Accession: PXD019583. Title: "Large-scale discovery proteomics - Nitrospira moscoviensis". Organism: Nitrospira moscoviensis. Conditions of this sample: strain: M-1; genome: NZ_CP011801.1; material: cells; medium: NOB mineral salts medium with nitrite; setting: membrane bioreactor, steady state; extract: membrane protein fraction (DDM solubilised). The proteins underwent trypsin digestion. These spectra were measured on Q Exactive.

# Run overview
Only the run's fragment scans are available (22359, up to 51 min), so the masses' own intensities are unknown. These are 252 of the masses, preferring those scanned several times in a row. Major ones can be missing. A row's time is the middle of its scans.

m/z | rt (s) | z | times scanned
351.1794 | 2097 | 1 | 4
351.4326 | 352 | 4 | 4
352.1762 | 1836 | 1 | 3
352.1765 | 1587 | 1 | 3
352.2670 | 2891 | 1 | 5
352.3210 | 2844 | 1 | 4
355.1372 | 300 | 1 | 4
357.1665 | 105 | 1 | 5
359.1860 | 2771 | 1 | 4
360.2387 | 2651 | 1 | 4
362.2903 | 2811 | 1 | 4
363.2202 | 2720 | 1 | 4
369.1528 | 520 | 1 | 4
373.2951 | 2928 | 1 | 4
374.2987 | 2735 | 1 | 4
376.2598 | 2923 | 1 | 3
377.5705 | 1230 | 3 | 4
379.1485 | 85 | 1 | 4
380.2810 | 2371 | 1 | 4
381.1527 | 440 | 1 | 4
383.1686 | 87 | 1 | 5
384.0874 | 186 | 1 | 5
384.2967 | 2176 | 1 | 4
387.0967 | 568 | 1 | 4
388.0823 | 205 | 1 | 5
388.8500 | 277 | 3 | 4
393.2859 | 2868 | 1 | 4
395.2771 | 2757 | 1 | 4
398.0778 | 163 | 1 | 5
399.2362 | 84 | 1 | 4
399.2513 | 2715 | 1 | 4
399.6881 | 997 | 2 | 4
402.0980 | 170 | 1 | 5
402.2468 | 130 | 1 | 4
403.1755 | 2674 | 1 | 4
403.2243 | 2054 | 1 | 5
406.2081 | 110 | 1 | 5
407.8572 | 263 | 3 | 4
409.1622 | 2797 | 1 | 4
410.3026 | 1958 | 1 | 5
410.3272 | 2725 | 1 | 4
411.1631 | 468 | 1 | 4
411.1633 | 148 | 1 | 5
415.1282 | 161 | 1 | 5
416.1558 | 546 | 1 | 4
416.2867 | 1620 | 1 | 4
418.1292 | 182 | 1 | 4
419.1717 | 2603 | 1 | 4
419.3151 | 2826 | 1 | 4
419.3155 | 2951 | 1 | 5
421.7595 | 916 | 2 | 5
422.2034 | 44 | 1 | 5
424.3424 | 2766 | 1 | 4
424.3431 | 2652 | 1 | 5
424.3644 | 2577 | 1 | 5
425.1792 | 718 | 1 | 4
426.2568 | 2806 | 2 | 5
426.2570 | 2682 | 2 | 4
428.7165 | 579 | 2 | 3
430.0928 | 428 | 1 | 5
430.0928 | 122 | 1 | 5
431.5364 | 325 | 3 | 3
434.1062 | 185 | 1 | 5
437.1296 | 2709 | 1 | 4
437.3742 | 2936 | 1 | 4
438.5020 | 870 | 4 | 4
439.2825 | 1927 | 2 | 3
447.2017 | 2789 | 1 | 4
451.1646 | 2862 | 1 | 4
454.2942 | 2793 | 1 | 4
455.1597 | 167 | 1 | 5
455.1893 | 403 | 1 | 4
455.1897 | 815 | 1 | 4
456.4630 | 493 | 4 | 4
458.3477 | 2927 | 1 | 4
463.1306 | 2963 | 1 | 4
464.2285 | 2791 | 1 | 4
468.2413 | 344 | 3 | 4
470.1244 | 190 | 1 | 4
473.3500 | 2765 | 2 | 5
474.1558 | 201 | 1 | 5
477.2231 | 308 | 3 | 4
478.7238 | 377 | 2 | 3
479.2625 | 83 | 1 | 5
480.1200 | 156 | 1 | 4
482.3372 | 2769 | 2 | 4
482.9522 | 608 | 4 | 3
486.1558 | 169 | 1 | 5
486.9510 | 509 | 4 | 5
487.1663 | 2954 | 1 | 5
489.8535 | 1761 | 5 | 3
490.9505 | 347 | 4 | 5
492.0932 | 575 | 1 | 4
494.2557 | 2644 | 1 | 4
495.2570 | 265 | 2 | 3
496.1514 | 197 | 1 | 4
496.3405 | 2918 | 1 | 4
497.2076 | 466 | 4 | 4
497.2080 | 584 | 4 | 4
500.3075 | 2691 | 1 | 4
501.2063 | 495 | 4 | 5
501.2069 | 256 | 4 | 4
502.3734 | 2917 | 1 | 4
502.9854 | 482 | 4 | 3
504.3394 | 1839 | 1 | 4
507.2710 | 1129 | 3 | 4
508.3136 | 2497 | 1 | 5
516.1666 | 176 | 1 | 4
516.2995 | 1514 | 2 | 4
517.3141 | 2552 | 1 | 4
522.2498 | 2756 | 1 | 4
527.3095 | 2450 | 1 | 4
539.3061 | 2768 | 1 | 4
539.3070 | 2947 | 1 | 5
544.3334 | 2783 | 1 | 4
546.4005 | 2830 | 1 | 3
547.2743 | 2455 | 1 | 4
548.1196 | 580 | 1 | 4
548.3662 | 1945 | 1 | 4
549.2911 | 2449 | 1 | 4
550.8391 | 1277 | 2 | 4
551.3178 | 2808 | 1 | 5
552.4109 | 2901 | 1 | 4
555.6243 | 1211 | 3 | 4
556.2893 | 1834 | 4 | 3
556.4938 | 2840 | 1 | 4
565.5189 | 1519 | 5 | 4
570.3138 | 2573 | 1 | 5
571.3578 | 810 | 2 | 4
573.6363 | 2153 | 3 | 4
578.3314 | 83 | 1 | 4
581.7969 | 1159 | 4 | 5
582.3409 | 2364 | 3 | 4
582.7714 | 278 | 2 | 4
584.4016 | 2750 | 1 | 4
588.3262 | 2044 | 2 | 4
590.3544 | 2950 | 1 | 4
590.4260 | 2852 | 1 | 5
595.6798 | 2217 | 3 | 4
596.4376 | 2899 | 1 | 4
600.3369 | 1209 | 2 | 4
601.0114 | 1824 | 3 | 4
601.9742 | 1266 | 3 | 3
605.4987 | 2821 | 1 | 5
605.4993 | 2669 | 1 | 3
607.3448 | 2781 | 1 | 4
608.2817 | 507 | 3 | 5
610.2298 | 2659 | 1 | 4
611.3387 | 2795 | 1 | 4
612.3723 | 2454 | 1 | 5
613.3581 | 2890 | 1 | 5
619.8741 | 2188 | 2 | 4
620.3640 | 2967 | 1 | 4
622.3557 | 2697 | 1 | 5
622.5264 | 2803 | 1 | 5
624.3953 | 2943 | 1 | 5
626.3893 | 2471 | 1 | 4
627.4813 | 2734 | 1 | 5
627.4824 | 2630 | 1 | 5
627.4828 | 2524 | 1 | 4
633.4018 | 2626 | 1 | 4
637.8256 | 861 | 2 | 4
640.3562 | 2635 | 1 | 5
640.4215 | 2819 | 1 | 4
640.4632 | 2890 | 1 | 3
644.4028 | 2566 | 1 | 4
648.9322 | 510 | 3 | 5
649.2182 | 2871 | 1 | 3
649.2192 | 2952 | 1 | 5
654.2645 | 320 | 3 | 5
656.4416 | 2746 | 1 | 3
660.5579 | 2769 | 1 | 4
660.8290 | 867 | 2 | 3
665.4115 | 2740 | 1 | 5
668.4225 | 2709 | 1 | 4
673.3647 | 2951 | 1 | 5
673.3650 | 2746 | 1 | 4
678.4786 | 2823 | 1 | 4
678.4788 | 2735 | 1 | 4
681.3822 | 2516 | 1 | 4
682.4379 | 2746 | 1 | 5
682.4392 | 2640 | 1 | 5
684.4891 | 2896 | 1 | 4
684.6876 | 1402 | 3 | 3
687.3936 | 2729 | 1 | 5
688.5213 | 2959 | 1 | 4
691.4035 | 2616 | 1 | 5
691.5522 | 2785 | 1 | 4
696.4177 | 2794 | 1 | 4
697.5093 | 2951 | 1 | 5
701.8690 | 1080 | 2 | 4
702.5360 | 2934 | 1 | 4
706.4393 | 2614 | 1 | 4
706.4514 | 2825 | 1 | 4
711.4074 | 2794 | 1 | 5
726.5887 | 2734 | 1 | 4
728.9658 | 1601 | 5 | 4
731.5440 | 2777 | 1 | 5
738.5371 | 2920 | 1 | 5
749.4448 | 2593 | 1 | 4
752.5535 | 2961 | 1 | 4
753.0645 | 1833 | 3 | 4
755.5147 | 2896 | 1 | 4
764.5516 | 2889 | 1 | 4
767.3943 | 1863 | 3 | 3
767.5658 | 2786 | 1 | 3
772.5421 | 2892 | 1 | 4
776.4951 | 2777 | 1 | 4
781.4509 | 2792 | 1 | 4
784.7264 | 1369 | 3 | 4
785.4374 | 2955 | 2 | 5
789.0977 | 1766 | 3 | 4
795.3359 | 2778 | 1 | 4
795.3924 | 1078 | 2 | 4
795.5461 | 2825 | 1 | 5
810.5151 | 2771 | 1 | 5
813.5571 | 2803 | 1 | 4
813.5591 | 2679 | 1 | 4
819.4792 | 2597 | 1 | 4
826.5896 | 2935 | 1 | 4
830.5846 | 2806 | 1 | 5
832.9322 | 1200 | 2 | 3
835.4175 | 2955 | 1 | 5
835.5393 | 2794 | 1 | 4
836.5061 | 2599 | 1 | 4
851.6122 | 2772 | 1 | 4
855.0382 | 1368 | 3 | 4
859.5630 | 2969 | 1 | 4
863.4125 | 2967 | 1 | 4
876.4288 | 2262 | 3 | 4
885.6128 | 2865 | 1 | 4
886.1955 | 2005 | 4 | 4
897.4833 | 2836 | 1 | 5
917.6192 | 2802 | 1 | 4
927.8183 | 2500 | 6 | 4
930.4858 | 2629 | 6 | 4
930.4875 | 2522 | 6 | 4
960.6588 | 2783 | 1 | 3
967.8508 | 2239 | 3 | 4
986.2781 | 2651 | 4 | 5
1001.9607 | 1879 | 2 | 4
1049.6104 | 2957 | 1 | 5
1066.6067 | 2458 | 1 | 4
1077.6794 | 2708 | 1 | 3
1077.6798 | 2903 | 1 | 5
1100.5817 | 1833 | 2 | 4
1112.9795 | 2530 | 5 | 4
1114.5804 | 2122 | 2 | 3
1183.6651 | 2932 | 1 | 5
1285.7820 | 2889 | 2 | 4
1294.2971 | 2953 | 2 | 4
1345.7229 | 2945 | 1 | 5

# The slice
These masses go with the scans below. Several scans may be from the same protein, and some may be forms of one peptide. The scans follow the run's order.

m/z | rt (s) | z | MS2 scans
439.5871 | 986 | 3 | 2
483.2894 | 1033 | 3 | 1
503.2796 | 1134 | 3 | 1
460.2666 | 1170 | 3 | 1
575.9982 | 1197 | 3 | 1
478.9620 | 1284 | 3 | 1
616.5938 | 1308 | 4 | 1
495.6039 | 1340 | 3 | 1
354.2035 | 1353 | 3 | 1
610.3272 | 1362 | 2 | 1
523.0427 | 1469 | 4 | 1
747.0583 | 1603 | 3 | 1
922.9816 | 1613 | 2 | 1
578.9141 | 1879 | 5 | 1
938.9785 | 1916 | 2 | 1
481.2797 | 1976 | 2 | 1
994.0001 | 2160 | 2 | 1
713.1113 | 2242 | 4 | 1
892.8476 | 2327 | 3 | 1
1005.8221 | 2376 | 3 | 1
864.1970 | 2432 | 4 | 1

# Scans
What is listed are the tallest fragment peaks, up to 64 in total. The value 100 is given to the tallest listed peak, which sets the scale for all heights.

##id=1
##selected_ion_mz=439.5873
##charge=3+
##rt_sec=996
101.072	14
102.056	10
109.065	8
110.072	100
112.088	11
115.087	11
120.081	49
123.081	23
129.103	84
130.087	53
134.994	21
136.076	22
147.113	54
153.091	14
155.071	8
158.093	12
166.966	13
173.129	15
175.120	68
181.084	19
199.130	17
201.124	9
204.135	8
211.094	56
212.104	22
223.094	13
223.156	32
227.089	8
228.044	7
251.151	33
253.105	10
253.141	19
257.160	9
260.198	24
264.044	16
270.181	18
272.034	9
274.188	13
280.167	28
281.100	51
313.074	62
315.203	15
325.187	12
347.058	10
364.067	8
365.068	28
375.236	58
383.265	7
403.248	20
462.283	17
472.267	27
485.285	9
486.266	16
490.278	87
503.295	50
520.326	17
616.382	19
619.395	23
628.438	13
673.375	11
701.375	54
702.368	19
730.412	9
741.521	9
Proposed sequence: RVFSPNLQTVR, almost certain, 99%
Peak annotations:
Imm-Q: 101.072
Imm-R-NH3: 112.088
Imm-F: 120.081
y1-NH3: 158.093
y1: 175.120
y2-NH3: 257.160
y2: 274.188
int(PNL): 325.187
y3: 375.236
b3: 403.248
a4: 462.283
b4-H2O: 472.267
y4-H2O: 485.285
y4-NH3: 486.266
b4: 490.278
y4: 503.295
y5: 616.382
b6: 701.375

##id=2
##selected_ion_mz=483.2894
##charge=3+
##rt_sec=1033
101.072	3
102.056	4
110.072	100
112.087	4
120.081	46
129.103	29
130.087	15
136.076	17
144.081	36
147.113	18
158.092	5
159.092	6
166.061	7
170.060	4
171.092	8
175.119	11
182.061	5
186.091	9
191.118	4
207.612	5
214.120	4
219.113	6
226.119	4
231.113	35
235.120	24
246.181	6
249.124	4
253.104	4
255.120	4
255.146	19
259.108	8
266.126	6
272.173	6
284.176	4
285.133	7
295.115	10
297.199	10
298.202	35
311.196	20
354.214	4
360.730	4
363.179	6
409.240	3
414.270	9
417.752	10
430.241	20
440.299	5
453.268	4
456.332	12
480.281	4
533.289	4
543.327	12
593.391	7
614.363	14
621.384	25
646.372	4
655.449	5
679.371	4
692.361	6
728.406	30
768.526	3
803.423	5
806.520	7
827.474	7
Proposed sequence: RLTLHVNALSAPR, almost certain, 99%
Peak annotations:
Imm-H: 110.072
Imm-R-NH3: 112.087
y1-NH3: 158.092
y1: 175.119
y2-NH3: 255.146
y2: 272.173
b5++: 311.196
b3-NH3: 354.214
b6++: 360.730
b7-NH3++: 409.240
b7++: 417.752
y4: 430.241
b8++: 453.268
y5: 543.327
a5: 593.391
y6: 614.363
b5: 621.384
y7: 728.406
y8: 827.474

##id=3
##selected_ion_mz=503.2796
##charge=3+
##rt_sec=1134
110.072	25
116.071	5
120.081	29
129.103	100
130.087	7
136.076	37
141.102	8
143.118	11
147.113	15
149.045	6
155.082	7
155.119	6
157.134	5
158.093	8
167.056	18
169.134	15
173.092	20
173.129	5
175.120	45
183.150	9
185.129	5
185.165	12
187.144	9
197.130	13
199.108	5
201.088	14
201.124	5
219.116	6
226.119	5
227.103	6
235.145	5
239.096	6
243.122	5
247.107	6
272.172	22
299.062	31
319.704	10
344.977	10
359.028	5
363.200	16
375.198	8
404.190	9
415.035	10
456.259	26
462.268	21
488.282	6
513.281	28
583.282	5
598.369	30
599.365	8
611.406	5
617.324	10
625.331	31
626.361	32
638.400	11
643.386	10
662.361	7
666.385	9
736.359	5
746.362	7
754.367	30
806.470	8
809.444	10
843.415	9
Proposed sequence: RALDGLKEYVSTR, almost certain, 99%
Peak annotations:
Imm-Y: 136.076
y1-NH3: 158.093
y1: 175.120
y3: 363.200
b4: 456.259
y4: 462.268
b5: 513.281
a6: 598.369
y5: 625.331
b6: 626.361
y6-H2O: 736.359
y6: 754.367

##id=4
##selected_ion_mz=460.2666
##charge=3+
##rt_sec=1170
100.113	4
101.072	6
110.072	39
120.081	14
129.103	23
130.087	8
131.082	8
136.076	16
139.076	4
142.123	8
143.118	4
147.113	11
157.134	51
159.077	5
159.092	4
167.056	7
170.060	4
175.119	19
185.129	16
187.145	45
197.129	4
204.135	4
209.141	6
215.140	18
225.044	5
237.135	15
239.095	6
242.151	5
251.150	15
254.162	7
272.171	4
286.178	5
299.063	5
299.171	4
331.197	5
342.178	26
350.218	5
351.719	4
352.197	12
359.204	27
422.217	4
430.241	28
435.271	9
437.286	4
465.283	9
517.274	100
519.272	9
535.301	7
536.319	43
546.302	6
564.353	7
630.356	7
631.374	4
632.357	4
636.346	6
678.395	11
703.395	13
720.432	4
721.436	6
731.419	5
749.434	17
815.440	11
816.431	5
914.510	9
Proposed sequence: LTLHVNALSAPRS, almost certain, 99%
Peak annotations:
Imm-H: 110.072
int(SA-CO): 131.082
int(AL-CO): 157.134
int(SA): 159.077
int(AL): 185.129
a2: 187.145
b2-H2O: 197.129
int(HV-CO): 209.141
b2: 215.140
int(HV): 237.135
int(LH): 251.150
int(PR): 254.162
int(NAL): 299.171
y3-NH3: 342.178
int(LHV): 350.218
int(TLH): 352.197
y3: 359.204
int(HVNA): 422.217
y4: 430.241
a4: 437.286
b4: 465.283
y5: 517.274
b5: 564.353
y6: 630.356
b6: 678.395
a7: 721.436
b7-H2O: 731.419
b7: 749.434
y8: 815.440
y9: 914.510

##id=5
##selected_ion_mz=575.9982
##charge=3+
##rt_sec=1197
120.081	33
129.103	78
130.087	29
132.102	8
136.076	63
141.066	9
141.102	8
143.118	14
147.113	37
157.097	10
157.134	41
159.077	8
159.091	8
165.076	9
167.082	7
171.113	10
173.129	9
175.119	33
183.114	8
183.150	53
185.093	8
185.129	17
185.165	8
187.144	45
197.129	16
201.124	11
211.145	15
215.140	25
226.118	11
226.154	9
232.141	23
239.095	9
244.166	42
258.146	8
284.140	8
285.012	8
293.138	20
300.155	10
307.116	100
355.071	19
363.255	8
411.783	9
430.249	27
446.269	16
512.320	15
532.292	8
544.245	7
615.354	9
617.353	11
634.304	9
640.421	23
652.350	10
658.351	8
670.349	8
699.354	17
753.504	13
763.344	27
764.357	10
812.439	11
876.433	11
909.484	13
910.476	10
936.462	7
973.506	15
Proposed sequence: IKKGGVGLPIEGM(+15.99)PWK, highly likely, 90%
Peak annotations:
y1-H2O: 129.103
y1-NH3: 130.087
y1: 147.113
Imm-W: 159.091
y3: 430.249
y5: 634.304
b7: 640.421
y13-NH3++: 670.349
y6-CH4SO: 699.354
b8: 753.504
y6: 763.344
y7-CH4SO: 812.439
y7: 876.433
y8-CH4SO: 909.484

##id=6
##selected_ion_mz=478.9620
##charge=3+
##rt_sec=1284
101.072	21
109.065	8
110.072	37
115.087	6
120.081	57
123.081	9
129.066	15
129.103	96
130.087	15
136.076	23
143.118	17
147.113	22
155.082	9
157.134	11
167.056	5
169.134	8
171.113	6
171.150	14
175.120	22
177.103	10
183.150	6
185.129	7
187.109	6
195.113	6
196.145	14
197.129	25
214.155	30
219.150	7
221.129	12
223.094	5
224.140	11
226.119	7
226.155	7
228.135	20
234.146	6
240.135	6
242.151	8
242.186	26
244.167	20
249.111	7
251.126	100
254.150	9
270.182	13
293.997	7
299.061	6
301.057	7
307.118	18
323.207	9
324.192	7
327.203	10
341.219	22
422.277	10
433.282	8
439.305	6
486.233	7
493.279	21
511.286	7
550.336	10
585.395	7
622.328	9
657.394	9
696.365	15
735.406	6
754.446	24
Proposed sequence: QIVVQLPGVKEPK, almost certain, 99%
Peak annotations:
a1: 101.072
y1-H2O: 129.103
y1-NH3: 130.087
y1: 147.113
y3++: 187.109
a2: 214.155
b2-H2O: 224.140
y2-H2O: 226.155
b2: 242.151
y2: 244.167
int(PGV): 254.150
b3-H2O: 323.207
b3-NH3: 324.192
int(VVQ): 327.203
b3: 341.219
b4-H2O: 422.277
int(PGVKE): 511.286
b5-H2O: 550.336
y6: 657.394
y7: 754.446

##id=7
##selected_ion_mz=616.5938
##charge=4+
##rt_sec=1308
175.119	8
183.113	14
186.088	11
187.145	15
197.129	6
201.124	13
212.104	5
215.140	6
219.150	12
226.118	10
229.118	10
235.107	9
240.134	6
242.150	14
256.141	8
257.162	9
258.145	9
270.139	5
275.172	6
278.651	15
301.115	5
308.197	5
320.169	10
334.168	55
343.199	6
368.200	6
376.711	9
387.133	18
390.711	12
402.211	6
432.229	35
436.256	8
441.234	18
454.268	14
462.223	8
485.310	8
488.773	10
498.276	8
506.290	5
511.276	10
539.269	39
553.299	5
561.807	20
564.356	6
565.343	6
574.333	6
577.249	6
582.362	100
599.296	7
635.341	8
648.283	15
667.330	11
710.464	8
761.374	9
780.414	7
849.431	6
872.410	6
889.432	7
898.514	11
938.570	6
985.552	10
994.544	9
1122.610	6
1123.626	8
Proposed sequence: RTGSHQITIQFANADLKPPIQK, almost certain, 99%
Peak annotations:
int(AN): 186.088
int(IT-CO): 187.145
int(IT-H2O): 197.129
int(DL-CO): 201.124
int(IT): 215.140
int(DL): 229.118
int(QI): 242.150
y2-H2O: 257.162
y2-NH3: 258.145
b5++: 270.139
y2: 275.172
int(NAD): 301.115
int(PPI): 308.197
b6++: 334.168
int(QIT): 343.199
b7++: 390.711
b4: 402.211
b8-H2O++: 432.229
int(PPIQ): 436.256
b8++: 441.234
int(DLKP): 454.268
y4: 485.310
b9-H2O++: 488.773
a5: 511.276
b5: 539.269
b10++: 561.807
y5: 582.362
b11++: 635.341
b6: 667.330
y6: 710.464
b7: 780.414
y8: 938.570
b9: 994.544
b10: 1122.610

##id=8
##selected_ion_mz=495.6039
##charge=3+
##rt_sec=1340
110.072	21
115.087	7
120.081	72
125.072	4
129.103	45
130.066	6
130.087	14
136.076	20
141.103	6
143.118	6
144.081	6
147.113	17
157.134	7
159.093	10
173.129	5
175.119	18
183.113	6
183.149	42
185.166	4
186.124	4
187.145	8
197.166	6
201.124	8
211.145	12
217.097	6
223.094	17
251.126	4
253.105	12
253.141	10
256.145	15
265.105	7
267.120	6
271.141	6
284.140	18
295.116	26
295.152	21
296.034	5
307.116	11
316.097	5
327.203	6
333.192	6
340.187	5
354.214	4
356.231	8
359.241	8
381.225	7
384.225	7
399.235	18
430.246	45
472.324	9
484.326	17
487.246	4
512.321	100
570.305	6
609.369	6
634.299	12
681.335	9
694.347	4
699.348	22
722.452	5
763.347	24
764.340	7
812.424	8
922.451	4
Compared with scan 5, this peptide measures about 241.18 Da lighter. Recurring here: that scan's y1, y3, y5 and y6. Moved by the same mass: scan 5's b7 to 399.235 (b5 here), b8 to 512.321 (b6 here).
Proposed sequence: KGGVGLPIEGM(+15.99)PWK, almost certain, 99%
Peak annotations:
y1-H2O: 129.103
y1-NH3: 130.087
y1: 147.113
Imm-W: 159.093
b2: 186.124
int(GGVG): 271.141
int(GVGL): 327.203
y2: 333.192
int(PIE): 340.187
b5-H2O: 381.225
b5: 399.235
y3: 430.246
a6: 484.326
y8++: 487.246
b6: 512.321
y5-CH4SO: 570.305
b7: 609.369
y5: 634.299
y6-CH4SO: 699.348
b8: 722.452
y6: 763.347

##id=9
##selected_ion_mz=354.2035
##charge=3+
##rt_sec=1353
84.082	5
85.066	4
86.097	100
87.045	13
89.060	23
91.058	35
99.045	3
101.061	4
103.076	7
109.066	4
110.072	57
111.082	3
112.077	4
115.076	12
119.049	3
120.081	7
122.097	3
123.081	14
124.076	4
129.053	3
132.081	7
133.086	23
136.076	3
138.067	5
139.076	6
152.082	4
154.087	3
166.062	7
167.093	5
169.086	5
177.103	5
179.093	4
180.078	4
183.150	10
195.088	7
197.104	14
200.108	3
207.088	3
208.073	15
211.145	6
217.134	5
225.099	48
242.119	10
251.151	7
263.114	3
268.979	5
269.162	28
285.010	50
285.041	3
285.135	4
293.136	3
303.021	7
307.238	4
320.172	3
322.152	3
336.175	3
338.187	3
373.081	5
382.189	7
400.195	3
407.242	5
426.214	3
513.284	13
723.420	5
Proposed sequence: DLQRIYPR, about even, 60%
Peak annotations:
Imm-L/I: 86.097
Imm-Y: 136.076
b4: 513.284

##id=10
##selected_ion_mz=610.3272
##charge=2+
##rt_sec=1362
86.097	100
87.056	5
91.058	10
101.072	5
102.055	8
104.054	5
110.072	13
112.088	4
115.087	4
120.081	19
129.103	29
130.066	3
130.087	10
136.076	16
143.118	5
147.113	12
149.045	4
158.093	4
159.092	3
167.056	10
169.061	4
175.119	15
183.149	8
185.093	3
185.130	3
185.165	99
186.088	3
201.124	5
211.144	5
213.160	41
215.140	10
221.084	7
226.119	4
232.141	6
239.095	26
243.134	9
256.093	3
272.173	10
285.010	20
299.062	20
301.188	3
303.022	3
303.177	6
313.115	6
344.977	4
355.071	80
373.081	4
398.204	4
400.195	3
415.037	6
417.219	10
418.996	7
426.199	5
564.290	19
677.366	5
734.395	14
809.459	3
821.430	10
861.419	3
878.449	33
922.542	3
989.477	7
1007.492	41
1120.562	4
Proposed sequence: VLEGSGLFNAGR, almost certain, 99%
Peak annotations:
Imm-L/I: 86.097
Imm-N: 87.056
Imm-E: 102.055
Imm-R-NH3: 112.088
Imm-F: 120.081
y1-NH3: 158.093
y1: 175.119
a2: 185.165
int(NA): 186.088
b2: 213.160
int(LE-CO): 215.140
y2: 232.141
int(LE): 243.134
y3: 303.177
y4-NH3: 400.195
y4: 417.219
y5: 564.290
y6: 677.366
y7: 734.395
y8: 821.430
y9-NH3: 861.419
y9: 878.449
y10-H2O: 989.477
y10: 1007.492

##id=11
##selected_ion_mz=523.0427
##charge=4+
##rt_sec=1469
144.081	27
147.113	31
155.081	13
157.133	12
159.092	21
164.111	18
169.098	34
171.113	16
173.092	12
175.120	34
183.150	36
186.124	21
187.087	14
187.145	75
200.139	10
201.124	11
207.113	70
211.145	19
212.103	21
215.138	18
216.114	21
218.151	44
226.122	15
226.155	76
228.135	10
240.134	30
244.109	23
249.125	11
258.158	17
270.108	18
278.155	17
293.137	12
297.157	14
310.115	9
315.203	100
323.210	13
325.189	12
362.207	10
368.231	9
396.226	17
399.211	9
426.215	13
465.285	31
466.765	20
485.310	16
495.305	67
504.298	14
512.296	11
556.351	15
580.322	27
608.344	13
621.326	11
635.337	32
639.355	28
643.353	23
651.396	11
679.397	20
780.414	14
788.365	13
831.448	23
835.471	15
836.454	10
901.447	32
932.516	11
Proposed sequence: YGYKEFLPKPAAPAGAIPKA, highly likely, 90%
Peak annotations:
y2-H2O: 200.139
y2-NH3: 201.124
y2: 218.151
y3: 315.203
y6: 556.351
y14++: 651.396
b6: 788.365
b16++: 831.448
b7: 901.447

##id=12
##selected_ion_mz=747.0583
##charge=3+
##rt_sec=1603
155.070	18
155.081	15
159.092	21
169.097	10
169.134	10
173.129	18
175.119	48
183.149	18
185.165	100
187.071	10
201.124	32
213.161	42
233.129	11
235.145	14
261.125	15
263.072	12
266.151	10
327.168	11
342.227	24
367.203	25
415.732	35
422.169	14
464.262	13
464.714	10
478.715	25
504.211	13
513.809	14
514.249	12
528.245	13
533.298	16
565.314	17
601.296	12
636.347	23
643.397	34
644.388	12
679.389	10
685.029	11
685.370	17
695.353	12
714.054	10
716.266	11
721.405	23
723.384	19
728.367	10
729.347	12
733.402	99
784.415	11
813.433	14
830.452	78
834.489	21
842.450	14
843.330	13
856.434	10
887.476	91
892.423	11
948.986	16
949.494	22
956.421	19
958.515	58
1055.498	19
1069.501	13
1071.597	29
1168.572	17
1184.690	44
Proposed sequence: LVM(+15.99)DETNHVLLAGPPATAFAR, almost certain, 99%
Peak annotations:
int(GP): 155.081
int(PA): 169.097
y1: 175.119
a2: 185.165
b2: 213.161
int(M(+15.99)D): 263.072
int(PPA): 266.151
y7++: 367.203
y8++: 415.732
y4: 464.262
b8++: 478.715
b9++: 528.245
y5: 565.314
y6: 636.347
y7: 733.402
y8-NH3: 813.433
y8: 830.452
y9: 887.476
b8-CH4SO: 892.423
b8: 956.421
y10: 958.515
b9: 1055.498
y11: 1071.597
b10: 1168.572
y12: 1184.690

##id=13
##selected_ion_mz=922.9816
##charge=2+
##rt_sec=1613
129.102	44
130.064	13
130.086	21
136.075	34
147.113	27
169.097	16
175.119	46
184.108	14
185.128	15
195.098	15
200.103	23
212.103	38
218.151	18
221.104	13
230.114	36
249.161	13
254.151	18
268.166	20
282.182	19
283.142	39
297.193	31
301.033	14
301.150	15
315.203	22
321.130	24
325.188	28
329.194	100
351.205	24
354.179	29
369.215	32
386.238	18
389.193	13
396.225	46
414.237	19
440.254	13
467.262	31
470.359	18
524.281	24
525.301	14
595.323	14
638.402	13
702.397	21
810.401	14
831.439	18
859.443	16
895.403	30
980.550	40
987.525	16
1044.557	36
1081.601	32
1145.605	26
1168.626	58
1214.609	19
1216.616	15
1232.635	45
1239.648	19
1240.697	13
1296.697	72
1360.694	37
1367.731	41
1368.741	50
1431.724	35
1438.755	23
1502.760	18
Proposed sequence: AGTLAAGASTGGVELM(+15.99)LPGR, almost certain, 99%
Peak annotations:
y1: 175.119
int(AAG): 200.103
b3-H2O: 212.103
b3: 230.114
int(LPG): 268.166
b4-H2O: 325.188
y3: 329.194
a5: 386.238
b5-H2O: 396.225
b5: 414.237
b6-H2O: 467.262
b7-H2O: 524.281
b8-H2O: 595.323
y6-CH4SO: 638.402
y6: 702.397
y7: 831.439
y10-CH4SO: 980.550
y9: 987.525
y10: 1044.557
y11-CH4SO: 1081.601
y11: 1145.605
y12-CH4SO: 1168.626
y12-H2O: 1214.609
y12: 1232.635
y14-CH4SO: 1296.697
y14: 1360.694
y15-CH4SO: 1367.731
y15-CH4SO 13C: 1368.741
y15: 1431.724
y16: 1502.760

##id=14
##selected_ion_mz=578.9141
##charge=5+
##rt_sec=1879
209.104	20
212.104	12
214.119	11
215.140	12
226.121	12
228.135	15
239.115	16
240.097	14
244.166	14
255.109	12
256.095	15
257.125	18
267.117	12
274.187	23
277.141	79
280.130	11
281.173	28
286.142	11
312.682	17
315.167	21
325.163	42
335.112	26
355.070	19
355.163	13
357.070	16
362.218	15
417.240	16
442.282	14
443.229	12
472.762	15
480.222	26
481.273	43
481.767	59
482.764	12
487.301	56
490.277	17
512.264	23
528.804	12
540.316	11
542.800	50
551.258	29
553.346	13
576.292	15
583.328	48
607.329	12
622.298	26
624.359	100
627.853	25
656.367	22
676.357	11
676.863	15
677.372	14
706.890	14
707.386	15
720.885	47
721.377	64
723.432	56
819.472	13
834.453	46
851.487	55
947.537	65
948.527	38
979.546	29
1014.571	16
Proposed sequence: GGVEHAAVLLHAVGEVGESVQQVHNVVR, almost certain, 99%
Peak annotations:
int(HA): 209.104
b3: 214.119
int(VQ): 228.135
int(QQ): 257.125
y2: 274.187
int(GVE): 286.142
y5++: 312.682
int(SVQ): 315.167
y6++: 362.218
int(SVQQ): 443.229
b5: 480.222
y8-NH3++: 481.767
y4: 487.301
y8++: 490.277
b11++: 542.800
b6: 551.258
y10++: 583.328
y5-NH3: 607.329
b7: 622.298
y5: 624.359
b13++: 627.853
b14++: 656.367
y12++: 676.357
y12++ 13C: 676.863
b15++: 720.885
y6: 723.432
b9: 834.453
y7: 851.487
b10: 947.537
y8: 979.546

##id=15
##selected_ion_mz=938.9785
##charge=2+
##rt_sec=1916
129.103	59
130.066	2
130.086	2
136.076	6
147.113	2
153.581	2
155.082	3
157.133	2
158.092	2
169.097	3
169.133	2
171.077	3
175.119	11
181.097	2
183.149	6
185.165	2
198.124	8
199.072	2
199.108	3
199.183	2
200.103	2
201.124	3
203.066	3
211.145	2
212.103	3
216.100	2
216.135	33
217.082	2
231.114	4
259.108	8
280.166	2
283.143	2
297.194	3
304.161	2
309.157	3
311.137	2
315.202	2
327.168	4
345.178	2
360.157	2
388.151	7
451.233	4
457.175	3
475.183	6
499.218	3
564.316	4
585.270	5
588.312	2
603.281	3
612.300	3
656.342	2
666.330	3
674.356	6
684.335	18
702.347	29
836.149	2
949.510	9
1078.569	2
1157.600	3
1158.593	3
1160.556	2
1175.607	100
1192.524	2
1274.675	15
Proposed sequence: (-17.03)-QFESKVPEGSQILFER, almost certain, 99%
Peak annotations:
y1-NH3: 158.092
y1: 175.119
int(SK-H2O): 198.124
int(ES-H2O): 199.072
int(SQ): 216.100
int(SK): 216.135
int(ES): 217.082
a2: 231.114
b2: 259.108
int(SKV-H2O): 297.194
y2: 304.161
int(SKV): 315.202
int(ESK-H2O): 327.168
int(ESK): 345.178
a3: 360.157
b3: 388.151
y3: 451.233
b4-H2O: 457.175
b4: 475.183
int(PEGSQ): 499.218
y4: 564.316
b5-H2O: 585.270
y10++: 588.312
b5: 603.281
int(PEGSQI): 612.300
a6: 674.356
b6-H2O: 684.335
b6: 702.347
y8: 949.510
y10-H2O: 1157.600
y10-NH3: 1158.593
y10: 1175.607
y11: 1274.675

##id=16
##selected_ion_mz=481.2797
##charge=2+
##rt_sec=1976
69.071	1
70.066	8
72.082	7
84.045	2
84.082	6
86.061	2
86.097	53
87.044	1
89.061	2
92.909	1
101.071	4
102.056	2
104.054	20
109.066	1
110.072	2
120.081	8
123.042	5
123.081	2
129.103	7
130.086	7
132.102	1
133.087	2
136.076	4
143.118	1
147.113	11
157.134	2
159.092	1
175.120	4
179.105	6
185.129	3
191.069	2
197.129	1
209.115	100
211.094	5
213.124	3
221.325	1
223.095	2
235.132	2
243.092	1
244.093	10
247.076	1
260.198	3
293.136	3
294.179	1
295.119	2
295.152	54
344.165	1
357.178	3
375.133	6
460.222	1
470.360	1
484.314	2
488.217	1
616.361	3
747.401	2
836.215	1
Proposed sequence: no peptide assigned

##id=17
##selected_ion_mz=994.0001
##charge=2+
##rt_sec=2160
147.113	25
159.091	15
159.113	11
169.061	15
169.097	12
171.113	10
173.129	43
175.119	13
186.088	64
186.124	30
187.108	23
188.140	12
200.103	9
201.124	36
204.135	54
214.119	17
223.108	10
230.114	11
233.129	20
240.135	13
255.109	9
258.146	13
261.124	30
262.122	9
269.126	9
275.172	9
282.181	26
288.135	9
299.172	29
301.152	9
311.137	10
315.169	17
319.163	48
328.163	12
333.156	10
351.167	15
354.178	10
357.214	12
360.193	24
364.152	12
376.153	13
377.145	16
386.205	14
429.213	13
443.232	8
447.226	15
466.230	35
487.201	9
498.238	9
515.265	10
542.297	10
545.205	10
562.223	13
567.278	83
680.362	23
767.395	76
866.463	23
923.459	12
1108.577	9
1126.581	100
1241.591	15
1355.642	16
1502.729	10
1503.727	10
Proposed sequence: VSIGQFNDPYVSITFDGK, almost certain, 99%
Peak annotations:
y1: 147.113
a2: 159.113
b2-H2O: 169.097
int(IG): 171.113
int(SI-CO): 173.129
int(GQ): 186.088
y2-H2O: 186.124
b2: 187.108
int(SI): 201.124
y2: 204.135
int(PY-CO): 233.129
int(SIG-H2O): 240.135
int(SIG): 258.146
int(PY): 261.124
int(FN): 262.122
b3-H2O: 282.181
int(IGQ): 299.172
y3-H2O: 301.152
y3: 319.163
int(GQF): 333.156
b4: 357.214
int(PYV): 360.193
int(TFD): 364.152
int(DPY): 376.153
int(FND): 377.145
int(SIGQ): 386.205
int(PYVS): 447.226
y4: 466.230
y9++: 515.265
y5: 567.278
y6: 680.362
y7: 767.395
y8: 866.463
y10-H2O: 1108.577
y10: 1126.581
y12: 1355.642
y13: 1502.729
y13 13C: 1503.727

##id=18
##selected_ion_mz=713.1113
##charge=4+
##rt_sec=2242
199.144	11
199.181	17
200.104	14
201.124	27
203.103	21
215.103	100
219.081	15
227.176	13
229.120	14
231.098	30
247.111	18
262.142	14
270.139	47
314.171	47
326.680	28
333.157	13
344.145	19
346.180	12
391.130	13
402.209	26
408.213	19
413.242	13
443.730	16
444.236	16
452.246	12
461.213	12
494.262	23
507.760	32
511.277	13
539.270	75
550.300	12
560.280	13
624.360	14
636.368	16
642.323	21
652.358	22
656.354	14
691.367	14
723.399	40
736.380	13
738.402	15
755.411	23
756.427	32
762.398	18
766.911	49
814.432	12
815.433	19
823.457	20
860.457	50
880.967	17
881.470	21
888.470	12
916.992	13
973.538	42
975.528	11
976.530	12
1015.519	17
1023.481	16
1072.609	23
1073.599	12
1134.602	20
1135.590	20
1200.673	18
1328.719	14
Proposed sequence: DVVVM(+15.99)AGDGGTADIGFQQVLHSWFRK, almost certain, 99%
Peak annotations:
b2: 215.103
b3: 314.171
int(GFQ): 333.157
int(VVM(+15.99)): 346.180
int(M(+15.99)AGD): 391.130
b4: 413.242
int(GFQQ): 461.213
b5: 560.280
y4: 636.368
y10-NH3++: 656.354
y5: 723.399
y11++: 738.402
y12++: 766.911
y13++: 823.457
y6: 860.457
y14++: 880.967
y14++ 13C: 881.470
y7: 973.538
y18-NH3++: 1015.519
y8: 1072.609
y9: 1200.673
y10: 1328.719

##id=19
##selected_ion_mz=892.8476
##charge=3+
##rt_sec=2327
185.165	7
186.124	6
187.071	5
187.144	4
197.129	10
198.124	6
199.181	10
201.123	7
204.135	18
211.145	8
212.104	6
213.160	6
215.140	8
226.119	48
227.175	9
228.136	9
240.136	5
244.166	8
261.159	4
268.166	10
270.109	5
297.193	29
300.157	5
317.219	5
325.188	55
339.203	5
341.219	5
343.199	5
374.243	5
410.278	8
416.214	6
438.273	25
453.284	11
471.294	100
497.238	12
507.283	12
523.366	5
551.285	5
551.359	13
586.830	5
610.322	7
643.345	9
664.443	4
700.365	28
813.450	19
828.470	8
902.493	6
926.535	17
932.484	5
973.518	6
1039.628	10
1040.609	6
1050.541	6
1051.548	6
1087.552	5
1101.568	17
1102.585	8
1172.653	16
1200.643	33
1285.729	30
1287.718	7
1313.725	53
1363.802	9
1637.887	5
Proposed sequence: IGEFDRVLGGGVIPGAVILIGGDPGIGK, highly likely, 90%
Peak annotations:
int(VL-CO): 185.165
y2-H2O: 186.124
int(GE): 187.071
int(IL-CO): 199.181
y2: 204.135
int(IP): 211.145
int(VL): 213.160
int(PGA): 226.119
int(IL): 227.175
int(LGG): 228.136
int(IPG): 268.166
int(GDP): 270.109
b3: 300.157
y3: 317.219
int(PGAV): 325.188
int(IPGA): 339.203
int(GAVI): 341.219
y4: 374.243
int(PGAVI): 438.273
y5: 471.294
b11++: 551.285
int(PGAVIL): 551.359
y7: 643.345
y8: 700.365
y9: 813.450
y10: 926.535
y11: 1039.628
b11: 1101.568
a12: 1172.653
b12: 1200.643
a13: 1285.729
b13: 1313.725
y15: 1363.802

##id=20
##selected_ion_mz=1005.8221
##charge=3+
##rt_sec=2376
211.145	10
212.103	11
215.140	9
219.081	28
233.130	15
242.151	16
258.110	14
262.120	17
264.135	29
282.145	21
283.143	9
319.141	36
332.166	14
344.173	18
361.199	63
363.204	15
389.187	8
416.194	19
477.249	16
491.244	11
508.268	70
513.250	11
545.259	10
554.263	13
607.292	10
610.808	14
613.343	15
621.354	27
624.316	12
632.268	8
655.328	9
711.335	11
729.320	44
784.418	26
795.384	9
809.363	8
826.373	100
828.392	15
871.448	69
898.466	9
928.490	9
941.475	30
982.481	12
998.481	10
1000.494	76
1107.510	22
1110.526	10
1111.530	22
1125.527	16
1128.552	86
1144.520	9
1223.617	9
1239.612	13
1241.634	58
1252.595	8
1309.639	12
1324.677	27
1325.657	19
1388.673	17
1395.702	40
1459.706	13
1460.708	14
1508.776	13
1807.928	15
Proposed sequence: GFNPPPANFSDPTTIAM(+15.99)LQESYLFWR, almost certain, 99%
Peak annotations:
int(NP): 212.103
int(TI): 215.140
int(AM(+15.99)): 219.081
int(LQ): 242.151
int(QE): 258.110
int(FN): 262.120
int(PAN): 283.143
b3: 319.141
int(IAM(+15.99)): 332.166
y2-NH3: 344.173
y2: 361.199
int(PPPA): 363.204
int(M(+15.99)LQ): 389.187
b4: 416.194
int(PPPAN): 477.249
y3-NH3: 491.244
y3: 508.268
b5: 513.250
y4: 621.354
int(PPPANF): 624.316
int(PANFSD): 632.268
y5: 784.418
b8: 795.384
y6: 871.448
y7-H2O: 982.481
y7: 1000.494
y8-NH3: 1111.530
y8: 1128.552
b11: 1144.520
y9-H2O: 1223.617
y9: 1241.634
y10-CH4SO: 1324.677
y10: 1388.673
y11-CH4SO: 1395.702
y11: 1459.706
y11 13C: 1460.708

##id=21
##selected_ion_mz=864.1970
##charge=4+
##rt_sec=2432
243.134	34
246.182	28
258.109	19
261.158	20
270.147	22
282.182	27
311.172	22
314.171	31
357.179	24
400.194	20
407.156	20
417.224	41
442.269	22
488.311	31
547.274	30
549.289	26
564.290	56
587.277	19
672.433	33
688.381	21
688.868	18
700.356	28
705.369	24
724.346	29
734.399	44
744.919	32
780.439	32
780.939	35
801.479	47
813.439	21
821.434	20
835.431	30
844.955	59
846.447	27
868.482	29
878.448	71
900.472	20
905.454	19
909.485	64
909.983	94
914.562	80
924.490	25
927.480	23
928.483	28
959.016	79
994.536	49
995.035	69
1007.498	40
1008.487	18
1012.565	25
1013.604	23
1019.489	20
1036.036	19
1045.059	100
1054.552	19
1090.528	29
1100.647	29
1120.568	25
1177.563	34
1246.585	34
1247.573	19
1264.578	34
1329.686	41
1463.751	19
Proposed sequence: AGYDLLDRDASSVTAVEEAIRVLEGSGLFNAGR picked at isotope +2, almost certain, 99%
Peak annotations:
int(LE): 243.134
int(EAI): 314.171
y4-NH3: 400.194
b4: 407.156
y4: 417.224
y5: 564.290
y13++: 688.381
b14-NH3++: 724.346
y7: 734.399
y14++: 744.919
y15++: 780.439
y15++ 13C: 780.939
y8: 821.434
y16++: 844.955
y9: 878.448
y17-H2O++: 900.472
y17++: 909.485
y17++ 13C: 909.983
y18++: 959.016
y19++: 994.536
y19++ 13C: 995.035
y10: 1007.498
b9: 1019.489
y20-H2O++: 1036.036
y20++: 1045.059
b10: 1090.528
y11: 1120.568
b11: 1177.563
b12-H2O: 1246.585
b12-NH3: 1247.573
b12: 1264.578

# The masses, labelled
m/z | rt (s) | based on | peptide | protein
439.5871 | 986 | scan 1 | RVFSPNLQTVR | rpmB
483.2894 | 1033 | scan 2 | RLTLHVNALSAPR | rpsT
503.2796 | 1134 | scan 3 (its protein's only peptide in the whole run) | RALDGLKEYVSTR | Putative Periplasmic chaperone Skp (A0A0K2GB62) (rests on one peptide)
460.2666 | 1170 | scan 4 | LTLHVNALSAPRS | rpsT
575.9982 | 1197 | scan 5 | IKKGGVGLPIEGM(+15.99)PWK | Putative Cytochrome c (A0A0K2G8B3)
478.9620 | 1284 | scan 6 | QIVVQLPGVKEPK | secD
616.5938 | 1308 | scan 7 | RTGSHQITIQFANADLKPPIQK | secD
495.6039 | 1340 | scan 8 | KGGVGLPIEGM(+15.99)PWK | Putative Cytochrome c (A0A0K2G8B3)
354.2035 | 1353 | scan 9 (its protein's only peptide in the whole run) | DLQRIYPR (uncertain) | nth, if the peptide is right (rests on one peptide)
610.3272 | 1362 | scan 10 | VLEGSGLFNAGR | iaaA
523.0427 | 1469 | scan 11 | YGYKEFLPKPAAPAGAIPKA | forB
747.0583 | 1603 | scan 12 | LVM(+15.99)DETNHVLLAGPPATAFAR | iaaA
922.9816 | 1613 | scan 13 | AGTLAAGASTGGVELM(+15.99)LPGR | iaaA
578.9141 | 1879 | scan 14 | GGVEHAAVLLHAVGEVGESVQQVHNVVR | DUF948 domain-containing protein (A0A0K2GFT8)
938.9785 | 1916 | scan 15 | (-17.03)-QFESKVPEGSQILFER | secD
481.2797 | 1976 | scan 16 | unknown | -
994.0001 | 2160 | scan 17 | VSIGQFNDPYVSITFDGK | secD
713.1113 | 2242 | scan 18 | DVVVM(+15.99)AGDGGTADIGFQQVLHSWFRK | forB
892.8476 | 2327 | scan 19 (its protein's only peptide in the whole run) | IGEFDRVLGGGVIPGAVILIGGDPGIGK | radA (rests on one peptide)
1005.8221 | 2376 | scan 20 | GFNPPPANFSDPTTIAM(+15.99)LQESYLFWR | Putative Cytochrome c (A0A0K2G8B3)
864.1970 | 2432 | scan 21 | AGYDLLDRDASSVTAVEEAIRVLEGSGLFNAGR picked at isotope +2 | iaaA

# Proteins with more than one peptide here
- Scans 2 and 4: 2 peptides of Small ribosomal subunit protein bS20 (rpsT, A0A0K2GK23). These scans cover residues 79-92 of its 92 residues.
- Scans 5, 8 and 20: 3 peptides of Putative Cytochrome c (NITMOv2_0739, A0A0K2G8B3). These scans cover residues 164-205 of its 239 residues.
- Scans 6, 7, 15 and 17: 4 peptides of Protein translocase subunit SecD (secD, A0A0K2GGE0). These scans cover residues 95-116, 181-193, 235-250 and 282-299 of its 547 residues.
- Scans 10, 12, 13 and 21: 4 peptides of Isoaspartyl peptidase (iaaA, A0A0K2GJH6). These scans cover residues 15-47, 89-109 and 169-188 of its 293 residues.
- Scans 11 and 18: 2 peptides of 2-oxoacid:ferredoxin oxidoreductase, beta subunit (forB, A0A0K2G8D4). These scans cover residues 122-147 and 280-299 of its 299 residues.